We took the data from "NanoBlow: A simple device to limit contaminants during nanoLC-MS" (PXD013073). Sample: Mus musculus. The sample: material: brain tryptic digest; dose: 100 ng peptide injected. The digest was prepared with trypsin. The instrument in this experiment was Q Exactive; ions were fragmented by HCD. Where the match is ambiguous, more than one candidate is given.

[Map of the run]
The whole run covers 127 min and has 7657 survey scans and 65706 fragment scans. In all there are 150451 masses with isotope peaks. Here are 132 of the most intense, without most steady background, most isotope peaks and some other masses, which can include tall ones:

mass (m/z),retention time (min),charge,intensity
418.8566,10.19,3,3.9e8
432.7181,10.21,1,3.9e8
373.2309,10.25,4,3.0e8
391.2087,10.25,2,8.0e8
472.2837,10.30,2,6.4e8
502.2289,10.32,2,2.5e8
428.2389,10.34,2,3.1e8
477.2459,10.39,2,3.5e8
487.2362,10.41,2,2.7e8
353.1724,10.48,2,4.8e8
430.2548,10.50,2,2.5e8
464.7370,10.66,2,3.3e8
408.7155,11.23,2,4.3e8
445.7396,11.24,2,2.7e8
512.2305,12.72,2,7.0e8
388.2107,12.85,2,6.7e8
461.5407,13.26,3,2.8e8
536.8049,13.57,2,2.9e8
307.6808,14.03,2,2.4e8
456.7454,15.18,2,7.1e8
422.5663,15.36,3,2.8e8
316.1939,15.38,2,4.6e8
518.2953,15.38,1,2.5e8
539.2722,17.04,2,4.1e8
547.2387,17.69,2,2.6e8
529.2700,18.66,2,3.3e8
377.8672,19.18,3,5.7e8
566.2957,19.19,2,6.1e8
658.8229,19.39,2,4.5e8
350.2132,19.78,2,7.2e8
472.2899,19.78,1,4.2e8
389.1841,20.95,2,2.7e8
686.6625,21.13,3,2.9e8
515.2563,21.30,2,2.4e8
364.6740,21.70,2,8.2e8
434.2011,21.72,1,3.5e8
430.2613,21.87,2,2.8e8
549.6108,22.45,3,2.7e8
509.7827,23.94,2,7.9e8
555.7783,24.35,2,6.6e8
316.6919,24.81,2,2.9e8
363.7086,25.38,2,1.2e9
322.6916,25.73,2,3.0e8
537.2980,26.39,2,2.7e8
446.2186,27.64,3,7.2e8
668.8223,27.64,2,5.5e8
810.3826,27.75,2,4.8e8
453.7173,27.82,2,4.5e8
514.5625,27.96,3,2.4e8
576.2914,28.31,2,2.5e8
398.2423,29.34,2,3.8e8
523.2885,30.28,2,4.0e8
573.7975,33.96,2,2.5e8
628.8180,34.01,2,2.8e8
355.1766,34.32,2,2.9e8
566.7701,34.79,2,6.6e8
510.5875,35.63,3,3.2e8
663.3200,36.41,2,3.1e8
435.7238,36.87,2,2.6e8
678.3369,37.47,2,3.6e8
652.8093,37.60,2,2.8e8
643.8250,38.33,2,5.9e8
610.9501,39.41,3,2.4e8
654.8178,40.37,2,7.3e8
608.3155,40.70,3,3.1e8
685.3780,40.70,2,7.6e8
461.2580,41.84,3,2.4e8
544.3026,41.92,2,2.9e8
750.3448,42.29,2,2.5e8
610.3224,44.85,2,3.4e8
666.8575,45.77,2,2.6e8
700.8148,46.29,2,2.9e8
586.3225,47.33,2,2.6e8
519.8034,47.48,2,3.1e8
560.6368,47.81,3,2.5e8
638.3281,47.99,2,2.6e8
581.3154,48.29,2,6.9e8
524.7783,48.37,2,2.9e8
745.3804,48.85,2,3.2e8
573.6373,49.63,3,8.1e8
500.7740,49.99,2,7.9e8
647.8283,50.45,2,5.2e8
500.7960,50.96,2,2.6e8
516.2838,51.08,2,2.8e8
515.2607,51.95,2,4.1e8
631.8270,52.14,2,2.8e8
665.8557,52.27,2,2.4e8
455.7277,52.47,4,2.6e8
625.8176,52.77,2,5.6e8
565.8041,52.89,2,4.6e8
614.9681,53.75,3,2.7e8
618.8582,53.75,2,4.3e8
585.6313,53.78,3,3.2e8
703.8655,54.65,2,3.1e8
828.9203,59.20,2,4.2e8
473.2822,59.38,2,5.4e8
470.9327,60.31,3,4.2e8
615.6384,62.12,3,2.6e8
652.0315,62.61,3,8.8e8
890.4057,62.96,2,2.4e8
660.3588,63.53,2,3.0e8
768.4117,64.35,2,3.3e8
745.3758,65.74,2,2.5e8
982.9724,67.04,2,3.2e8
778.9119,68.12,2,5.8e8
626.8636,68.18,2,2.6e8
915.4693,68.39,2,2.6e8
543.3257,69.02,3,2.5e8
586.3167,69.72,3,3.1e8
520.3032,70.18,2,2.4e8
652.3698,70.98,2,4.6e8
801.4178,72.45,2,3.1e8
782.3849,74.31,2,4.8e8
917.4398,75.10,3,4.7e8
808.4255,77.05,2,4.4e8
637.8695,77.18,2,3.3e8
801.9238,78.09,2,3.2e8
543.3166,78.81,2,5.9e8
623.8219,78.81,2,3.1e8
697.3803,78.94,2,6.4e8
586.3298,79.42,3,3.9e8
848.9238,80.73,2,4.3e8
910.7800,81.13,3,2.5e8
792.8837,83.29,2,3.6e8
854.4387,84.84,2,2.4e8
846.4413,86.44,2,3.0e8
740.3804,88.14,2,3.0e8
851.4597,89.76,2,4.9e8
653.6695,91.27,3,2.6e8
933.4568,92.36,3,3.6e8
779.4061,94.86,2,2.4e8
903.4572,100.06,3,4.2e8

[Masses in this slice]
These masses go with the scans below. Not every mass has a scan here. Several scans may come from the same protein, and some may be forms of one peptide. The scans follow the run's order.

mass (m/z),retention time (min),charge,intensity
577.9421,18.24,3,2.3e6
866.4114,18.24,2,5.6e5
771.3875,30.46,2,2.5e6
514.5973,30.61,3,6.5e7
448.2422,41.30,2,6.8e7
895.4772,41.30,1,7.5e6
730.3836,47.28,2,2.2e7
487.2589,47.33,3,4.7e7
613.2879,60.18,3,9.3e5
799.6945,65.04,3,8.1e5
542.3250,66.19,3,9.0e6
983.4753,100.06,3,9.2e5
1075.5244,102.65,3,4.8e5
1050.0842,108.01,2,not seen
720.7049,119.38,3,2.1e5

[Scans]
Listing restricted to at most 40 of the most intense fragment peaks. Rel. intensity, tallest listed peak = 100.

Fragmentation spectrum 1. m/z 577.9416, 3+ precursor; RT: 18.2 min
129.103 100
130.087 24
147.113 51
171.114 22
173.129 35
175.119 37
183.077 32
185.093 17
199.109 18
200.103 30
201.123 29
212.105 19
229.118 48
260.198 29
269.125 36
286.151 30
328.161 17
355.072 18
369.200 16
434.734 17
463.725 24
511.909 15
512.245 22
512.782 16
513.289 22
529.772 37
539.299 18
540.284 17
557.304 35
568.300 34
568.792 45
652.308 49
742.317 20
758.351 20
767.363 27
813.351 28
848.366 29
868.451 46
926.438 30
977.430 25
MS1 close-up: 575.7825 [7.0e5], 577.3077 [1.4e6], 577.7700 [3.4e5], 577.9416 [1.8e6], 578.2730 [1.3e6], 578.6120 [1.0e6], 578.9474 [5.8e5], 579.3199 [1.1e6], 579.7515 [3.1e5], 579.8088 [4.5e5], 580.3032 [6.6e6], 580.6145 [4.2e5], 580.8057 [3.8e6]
Proposed sequence: KAQQTPTEDDNEDLK, good
Labelled peaks:
129.103 100 y1-H2O
130.087 24 y1-NH3
147.113 51 y1
171.114 22 unknown
173.129 35 unknown
175.119 37 unknown
183.077 32 unknown
185.093 17 unknown
199.109 18 unknown
200.103 30 unknown
201.123 29 unknown
212.105 19 unknown
229.118 48 unknown
260.198 29 y2
269.125 36 unknown
286.151 30 unknown
328.161 17 unknown
355.072 18 unknown
369.200 16 b7-H2O++
434.734 17 unknown
463.725 24 unknown
511.909 15 unknown
512.245 22 unknown
512.782 16 unknown
513.289 22 unknown
529.772 37 unknown
539.299 18 b5-H2O
540.284 17 b5-NH3
557.304 35 b5
568.300 34 unknown
568.792 45 unknown
652.308 49 unknown
742.317 20 unknown
758.351 20 unknown
767.363 27 unknown
813.351 28 unknown
848.366 29 y7
868.451 46 unknown
926.438 30 unknown
977.430 25 unknown

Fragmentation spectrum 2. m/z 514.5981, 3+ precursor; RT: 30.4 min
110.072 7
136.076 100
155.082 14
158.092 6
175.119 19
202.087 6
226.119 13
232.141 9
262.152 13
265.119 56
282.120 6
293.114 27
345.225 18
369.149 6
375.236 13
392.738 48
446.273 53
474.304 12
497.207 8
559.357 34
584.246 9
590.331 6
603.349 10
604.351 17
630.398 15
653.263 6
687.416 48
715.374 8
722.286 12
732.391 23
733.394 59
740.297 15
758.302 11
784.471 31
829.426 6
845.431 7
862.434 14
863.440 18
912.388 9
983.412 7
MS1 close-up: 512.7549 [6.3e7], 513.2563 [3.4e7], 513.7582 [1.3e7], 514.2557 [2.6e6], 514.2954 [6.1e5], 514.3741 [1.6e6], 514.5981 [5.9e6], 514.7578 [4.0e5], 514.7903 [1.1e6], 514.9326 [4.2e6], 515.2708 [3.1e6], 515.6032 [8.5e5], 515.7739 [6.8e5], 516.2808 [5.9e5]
Proposed sequence: GSHSQSSSPGALTLGR, firm
Labelled peaks:
110.072 7 imm. H
136.076 100 unknown
155.082 14 internal-PG
158.092 6 y1-NH3
175.119 19 y1
202.087 6 unknown
226.119 13 internal-PGA
232.141 9 y2
262.152 13 unknown
265.119 56 unknown
282.120 6 b3
293.114 27 unknown
345.225 18 y3
369.149 6 b4
375.236 13 unknown
392.738 48 y8++
446.273 53 y4
474.304 12 unknown
497.207 8 b5
559.357 34 y5
584.246 9 b6
590.331 6 unknown
603.349 10 unknown
604.351 17 unknown
630.398 15 y6
653.263 6 b7-H2O
687.416 48 y7
715.374 8 unknown
722.286 12 unknown
732.391 23 unknown
733.394 59 unknown
740.297 15 b8-H2O
758.302 11 b8
784.471 31 y8
829.426 6 unknown
845.431 7 unknown
862.434 14 unknown
863.440 18 unknown
912.388 9 b10
983.412 7 b11

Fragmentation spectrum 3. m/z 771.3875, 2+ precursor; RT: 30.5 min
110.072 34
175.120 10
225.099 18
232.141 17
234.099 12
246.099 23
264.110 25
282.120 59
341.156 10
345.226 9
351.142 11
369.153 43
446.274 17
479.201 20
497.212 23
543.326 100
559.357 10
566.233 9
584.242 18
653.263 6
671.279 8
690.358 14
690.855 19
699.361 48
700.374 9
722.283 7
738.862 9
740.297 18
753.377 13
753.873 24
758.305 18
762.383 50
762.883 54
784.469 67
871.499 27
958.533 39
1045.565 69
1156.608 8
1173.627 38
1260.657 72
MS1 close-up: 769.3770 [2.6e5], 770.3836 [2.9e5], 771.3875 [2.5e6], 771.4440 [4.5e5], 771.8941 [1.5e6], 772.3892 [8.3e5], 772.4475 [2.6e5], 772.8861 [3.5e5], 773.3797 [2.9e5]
Same neutral mass as scan 2, in a different charge state and at about the same time. The peaks in common include that scan's b6, b8, y1, y2, y3, y4, y5 and y8.
Proposed sequence: GSHSQSSSPGALTLGR, firm
Labelled peaks:
110.072 34 imm. H
175.120 10 y1
225.099 18 internal-SH
232.141 17 y2
234.099 12 unknown
246.099 23 unknown
264.110 25 b3-H2O
282.120 59 b3
341.156 10 a4
345.226 9 y3
351.142 11 b4-H2O
369.153 43 b4
446.274 17 y4
479.201 20 b5-H2O
497.212 23 b5
543.326 100 unknown
559.357 10 y5
566.233 9 b6-H2O
584.242 18 b6
653.263 6 b7-H2O
671.279 8 b7
690.358 14 y14-H2O++
690.855 19 y14-NH3++
699.361 48 y14++
700.374 9 unknown
722.283 7 unknown
738.862 9 unknown
740.297 18 b8-H2O
753.377 13 unknown
753.873 24 unknown
758.305 18 b8
762.383 50 prec-H2O++
762.883 54 prec-NH3++
784.469 67 y8
871.499 27 y9
958.533 39 y10
1045.565 69 y11
1156.608 8 y12-NH3
1173.627 38 y12
1260.657 72 y13

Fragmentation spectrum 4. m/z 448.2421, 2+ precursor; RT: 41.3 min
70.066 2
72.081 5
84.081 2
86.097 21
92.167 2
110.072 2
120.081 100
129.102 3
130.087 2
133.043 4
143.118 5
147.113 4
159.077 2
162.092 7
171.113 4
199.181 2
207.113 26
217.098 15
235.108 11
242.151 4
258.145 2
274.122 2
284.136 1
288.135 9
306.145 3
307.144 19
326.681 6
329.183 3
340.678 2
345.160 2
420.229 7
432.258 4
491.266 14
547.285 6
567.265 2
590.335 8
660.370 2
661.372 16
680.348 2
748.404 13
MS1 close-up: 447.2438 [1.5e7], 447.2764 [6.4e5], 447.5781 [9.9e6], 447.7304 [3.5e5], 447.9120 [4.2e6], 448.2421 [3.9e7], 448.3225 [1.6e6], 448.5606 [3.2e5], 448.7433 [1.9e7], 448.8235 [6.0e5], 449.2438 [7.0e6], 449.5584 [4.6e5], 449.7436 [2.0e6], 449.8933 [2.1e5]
Proposed sequence: FSAVALC(cam)K, firm
Labelled peaks:
70.066 2 unknown
72.081 5 imm. V
84.081 2 imm. K-NH3
86.097 21 imm. L/I
92.167 2 unknown
110.072 2 unknown
120.081 100 imm. F
129.102 3 y1-H2O
130.087 2 y1-NH3
133.043 4 imm. C(cam)
143.118 5 internal-AV-CO
147.113 4 y1
159.077 2 internal-SA
162.092 7 unknown
171.113 4 internal-AV
199.181 2 unknown
207.113 26 a2
217.098 15 b2-H2O
235.108 11 b2
242.151 4 internal-AVA
258.145 2 internal-SAV
274.122 2 internal-LC(cam)
284.136 1 unknown
288.135 9 b3-H2O
306.145 3 b3
307.144 19 y2
326.681 6 unknown
329.183 3 internal-SAVA
340.678 2 unknown
345.160 2 internal-ALC(cam)
420.229 7 y3
432.258 4 unknown
491.266 14 y4
547.285 6 unknown
567.265 2 unknown
590.335 8 y5
660.370 2 unknown
661.372 16 y6
680.348 2 unknown
748.404 13 y7

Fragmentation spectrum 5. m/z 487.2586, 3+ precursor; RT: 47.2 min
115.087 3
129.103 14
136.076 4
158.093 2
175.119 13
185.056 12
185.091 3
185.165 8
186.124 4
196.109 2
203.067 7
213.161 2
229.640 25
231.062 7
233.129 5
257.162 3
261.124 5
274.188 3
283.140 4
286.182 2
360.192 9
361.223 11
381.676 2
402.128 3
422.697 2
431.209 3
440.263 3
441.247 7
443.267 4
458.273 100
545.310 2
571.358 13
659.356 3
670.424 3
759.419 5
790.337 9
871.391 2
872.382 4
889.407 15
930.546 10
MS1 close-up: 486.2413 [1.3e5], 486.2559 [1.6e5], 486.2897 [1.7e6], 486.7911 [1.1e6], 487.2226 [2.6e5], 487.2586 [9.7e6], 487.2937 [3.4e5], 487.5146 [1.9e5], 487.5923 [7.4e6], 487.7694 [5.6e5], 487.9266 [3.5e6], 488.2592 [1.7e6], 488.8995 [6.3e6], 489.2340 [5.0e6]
Proposed sequence: DDNGKPYVLPSVR, firm
Labelled peaks:
115.087 3 unknown
129.103 14 unknown
136.076 4 imm. Y
158.093 2 y1-NH3
175.119 13 y1
185.056 12 unknown
185.091 3 internal-PS
185.165 8 internal-VL-CO
186.124 4 internal-GK
196.109 2 unknown
203.067 7 a2
213.161 2 internal-VL
229.640 25 y4++
231.062 7 b2
233.129 5 internal-PY-CO
257.162 3 y2-NH3
261.124 5 internal-PY
274.188 3 y2
283.140 4 unknown
286.182 2 y5++
360.192 9 internal-PYV
361.223 11 y3
381.676 2 unknown
402.128 3 b4
422.697 2 unknown
431.209 3 unknown
440.263 3 y4-H2O
441.247 7 y4-NH3
443.267 4 unknown
458.273 100 y4
545.310 2 unknown
571.358 13 y5
659.356 3 unknown
670.424 3 y6
759.419 5 unknown
790.337 9 b7
871.391 2 b8-H2O
872.382 4 b8-NH3
889.407 15 b8
930.546 10 y8

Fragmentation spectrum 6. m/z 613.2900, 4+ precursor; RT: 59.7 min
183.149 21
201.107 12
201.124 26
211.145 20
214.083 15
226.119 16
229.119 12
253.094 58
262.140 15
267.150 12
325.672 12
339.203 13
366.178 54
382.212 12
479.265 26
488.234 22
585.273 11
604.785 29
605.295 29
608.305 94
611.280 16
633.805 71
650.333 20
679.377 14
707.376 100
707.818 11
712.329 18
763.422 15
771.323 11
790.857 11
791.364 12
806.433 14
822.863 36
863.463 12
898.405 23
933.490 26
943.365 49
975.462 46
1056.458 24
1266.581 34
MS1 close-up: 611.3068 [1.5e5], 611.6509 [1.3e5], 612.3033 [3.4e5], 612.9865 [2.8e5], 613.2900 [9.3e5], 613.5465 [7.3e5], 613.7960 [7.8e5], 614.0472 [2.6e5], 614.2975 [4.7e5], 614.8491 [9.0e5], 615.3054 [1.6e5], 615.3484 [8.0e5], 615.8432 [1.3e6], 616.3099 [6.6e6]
Proposed sequence: DHIIEVVGSSM(ox)PLIGDHQDEDK, good
Labelled peaks:
183.149 21 internal-PL-CO
201.107 12 unknown
201.124 26 internal-EV-CO
211.145 20 internal-PL
214.083 15 unknown
226.119 16 unknown
229.119 12 internal-EV
253.094 58 b2
262.140 15 y2
267.150 12 unknown
325.672 12 unknown
339.203 13 unknown
366.178 54 b3
382.212 12 unknown
479.265 26 b4
488.234 22 unknown
585.273 11 y10++
604.785 29 unknown
605.295 29 unknown
608.305 94 b5
611.280 16 unknown
633.805 71 y11++
650.333 20 unknown
679.377 14 a6
707.376 100 b6
707.818 11 unknown
712.329 18 unknown
763.422 15 unknown
771.323 11 y6
790.857 11 unknown
791.364 12 unknown
806.433 14 b7
822.863 36 y15++
863.463 12 b8
898.405 23 unknown
933.490 26 unknown
943.365 49 y8
975.462 46 unknown
1056.458 24 y9
1266.581 34 y11

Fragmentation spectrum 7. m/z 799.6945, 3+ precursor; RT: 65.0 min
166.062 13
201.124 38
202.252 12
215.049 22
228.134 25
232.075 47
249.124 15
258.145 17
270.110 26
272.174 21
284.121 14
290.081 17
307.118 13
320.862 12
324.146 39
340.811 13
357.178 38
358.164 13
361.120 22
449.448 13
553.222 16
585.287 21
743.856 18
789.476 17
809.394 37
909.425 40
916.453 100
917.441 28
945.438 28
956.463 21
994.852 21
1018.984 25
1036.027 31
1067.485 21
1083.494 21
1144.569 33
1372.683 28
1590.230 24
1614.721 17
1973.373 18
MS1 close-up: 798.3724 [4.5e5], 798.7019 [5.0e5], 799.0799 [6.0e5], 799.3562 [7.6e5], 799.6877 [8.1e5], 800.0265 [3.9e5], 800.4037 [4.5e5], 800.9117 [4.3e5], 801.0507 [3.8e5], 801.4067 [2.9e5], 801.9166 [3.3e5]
Proposed sequence: AC(cam)EFAGFQC(cam)Q(deam)IQFGPHNEQK, speculative; alternatively AC(cam)EFAGFQC(cam)QIQ(deam)FGPHNEQK, speculative; alternatively AC(cam)EFAGFQ(deam)C(cam)QIQFGPHNEQK, speculative; alternatively AC(cam)EFAGFQC(cam)QIQFGPHNEQK with an M+1 precursor, speculative
Labelled peaks for the leading candidate:
166.062 13 unknown
201.124 38 unknown
202.252 12 unknown
215.049 22 unknown
228.134 25 unknown
232.075 47 b2
249.124 15 unknown
258.145 17 y2-NH3
270.110 26 unknown
272.174 21 unknown
284.121 14 unknown
290.081 17 unknown
307.118 13 unknown
320.862 12 unknown
324.146 39 unknown
340.811 13 unknown
357.178 38 unknown
358.164 13 unknown
361.120 22 b3
449.448 13 unknown
553.222 16 unknown
585.287 21 unknown
743.856 18 unknown
789.476 17 unknown
809.394 37 y7
909.425 40 unknown
916.453 100 unknown
917.441 28 unknown
945.438 28 y16++
956.463 21 y8
994.852 21 unknown
1018.984 25 unknown
1036.027 31 unknown
1067.485 21 unknown
1083.494 21 y18++
1144.569 33 unknown
1372.683 28 unknown
1590.230 24 unknown
1614.721 17 unknown
1973.373 18 unknown

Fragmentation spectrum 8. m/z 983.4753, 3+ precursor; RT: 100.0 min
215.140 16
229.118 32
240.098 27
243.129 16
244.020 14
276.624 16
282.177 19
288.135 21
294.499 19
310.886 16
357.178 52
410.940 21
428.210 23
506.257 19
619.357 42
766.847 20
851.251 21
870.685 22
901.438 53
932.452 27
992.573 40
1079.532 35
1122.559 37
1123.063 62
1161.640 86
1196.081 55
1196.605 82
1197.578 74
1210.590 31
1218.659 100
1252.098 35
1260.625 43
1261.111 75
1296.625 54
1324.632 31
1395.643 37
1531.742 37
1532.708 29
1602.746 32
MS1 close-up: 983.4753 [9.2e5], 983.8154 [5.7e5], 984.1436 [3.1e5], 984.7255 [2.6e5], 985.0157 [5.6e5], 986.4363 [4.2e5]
Proposed sequence: VEQAEFSDLNLVAHAN(deam)GGFSVDMEVLR, tentative
Labelled peaks:
215.140 16 unknown
229.118 32 b2
240.098 27 unknown
243.129 16 unknown
244.020 14 unknown
276.624 16 unknown
282.177 19 unknown
288.135 21 unknown
294.499 19 unknown
310.886 16 unknown
357.178 52 b3
410.940 21 unknown
428.210 23 b4
506.257 19 unknown
619.357 42 unknown
766.847 20 y14++
851.251 21 unknown
870.685 22 unknown
901.438 53 unknown
932.452 27 unknown
992.573 40 unknown
1079.532 35 y20++
1122.559 37 unknown
1123.063 62 y21++
1161.640 86 unknown
1196.081 55 unknown
1196.605 82 y22++
1197.578 74 unknown
1210.590 31 unknown
1218.659 100 unknown
1252.098 35 y23-H2O++
1260.625 43 unknown
1261.111 75 y23++
1296.625 54 y24++
1324.632 31 y12
1395.643 37 y13
1531.742 37 unknown
1532.708 29 y14
1602.746 32 unknown

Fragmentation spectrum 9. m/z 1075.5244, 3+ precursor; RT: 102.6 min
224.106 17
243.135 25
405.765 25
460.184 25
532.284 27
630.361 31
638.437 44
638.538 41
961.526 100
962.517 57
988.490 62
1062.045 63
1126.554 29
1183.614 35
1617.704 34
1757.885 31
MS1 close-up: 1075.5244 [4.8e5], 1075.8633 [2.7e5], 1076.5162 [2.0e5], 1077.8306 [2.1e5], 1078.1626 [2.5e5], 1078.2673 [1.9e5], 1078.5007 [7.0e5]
Proposed sequence: ASTDNEELLQ(deam)FPLELC(cam)SDSLPPHPFPAAK, tentative; alternatively ASTDN(deam)EELLQFPLELC(cam)SDSLPPHPFPAAK, speculative; alternatively ASTDNEELLQFPLELC(cam)SDSLPPHPFPAAK with an M+1 precursor, speculative
Either deamidation, or the instrument picked a heavier isotope.
Labelled peaks for the leading candidate:
224.106 17 unknown
243.135 25 internal-EL
405.765 25 unknown
460.184 25 unknown
532.284 27 unknown
630.361 31 y6
638.437 44 unknown
638.538 41 unknown
961.526 100 y9
962.517 57 unknown
988.490 62 y18++
1062.045 63 y19++
1126.554 29 y20++
1183.614 35 unknown
1617.704 34 unknown
1757.885 31 unknown

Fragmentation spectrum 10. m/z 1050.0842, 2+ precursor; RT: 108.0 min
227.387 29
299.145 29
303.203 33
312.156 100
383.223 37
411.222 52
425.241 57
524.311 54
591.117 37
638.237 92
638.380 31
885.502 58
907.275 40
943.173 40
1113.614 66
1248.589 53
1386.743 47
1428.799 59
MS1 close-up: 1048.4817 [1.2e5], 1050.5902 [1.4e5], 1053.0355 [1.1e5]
Proposed sequence: VPDVLFTTIDLPTDAVVVGK, good
Labelled peaks:
227.387 29 unknown
299.145 29 unknown
303.203 33 y3
312.156 100 b3
383.223 37 unknown
411.222 52 b4
425.241 57 internal-PDVL
524.311 54 b5
591.117 37 unknown
638.237 92 unknown
638.380 31 unknown
885.502 58 y9
907.275 40 unknown
943.173 40 unknown
1113.614 66 y11
1248.589 53 unknown
1386.743 47 unknown
1428.799 59 y14

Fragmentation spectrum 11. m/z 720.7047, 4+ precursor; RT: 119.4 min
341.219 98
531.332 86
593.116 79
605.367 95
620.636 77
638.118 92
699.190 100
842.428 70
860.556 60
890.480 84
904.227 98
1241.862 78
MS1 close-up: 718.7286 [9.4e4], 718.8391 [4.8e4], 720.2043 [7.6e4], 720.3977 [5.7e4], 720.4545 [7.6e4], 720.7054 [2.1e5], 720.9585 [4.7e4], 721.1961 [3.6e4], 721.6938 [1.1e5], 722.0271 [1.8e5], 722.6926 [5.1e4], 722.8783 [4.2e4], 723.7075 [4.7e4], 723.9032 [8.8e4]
Proposed sequence: not identified

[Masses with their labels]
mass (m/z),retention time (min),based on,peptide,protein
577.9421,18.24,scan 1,KAQQTPTEDDNEDLK,Mtcl3
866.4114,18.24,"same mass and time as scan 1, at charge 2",KAQQTPTEDDNEDLK,Mtcl3
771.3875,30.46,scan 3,GSHSQSSSPGALTLGR,Syn1
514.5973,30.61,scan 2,GSHSQSSSPGALTLGR,Syn1
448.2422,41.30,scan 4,FSAVALC(cam)K,Uchl1
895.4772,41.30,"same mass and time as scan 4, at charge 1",FSAVALC(cam)K,Uchl1
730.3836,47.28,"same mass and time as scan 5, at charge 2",DDNGKPYVLPSVR,Got2
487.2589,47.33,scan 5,DDNGKPYVLPSVR,Got2
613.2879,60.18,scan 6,DHIIEVVGSSM(ox)PLIGDHQDEDK,Syn1
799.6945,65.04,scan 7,AC(cam)EFAGFQC(cam)Q(deam)IQFGPHNEQK (only a guess),"Tln1, if the peptide is right"
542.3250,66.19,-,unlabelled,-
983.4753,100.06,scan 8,VEQAEFSDLNLVAHAN(deam)GGFSVDMEVLR (only a guess),"Syn1, if the peptide is right"
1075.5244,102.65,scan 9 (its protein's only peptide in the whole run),ASTDNEELLQ(deam)FPLELC(cam)SDSLPPHPFPAAK (only a guess),"C2cd5, if the peptide is right (rests on one peptide)"
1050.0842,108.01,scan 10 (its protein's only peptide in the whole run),VPDVLFTTIDLPTDAVVVGK,C2cd5 (rests on one peptide)
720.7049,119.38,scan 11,unlabelled,-

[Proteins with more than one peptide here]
- Scans 2, 3 and 6: 2 peptides of Synapsin-1 (Syn1, O88935). These scans cover residues 382-403 and 431-446 of its 706 residues. Scan 8 may belong here too.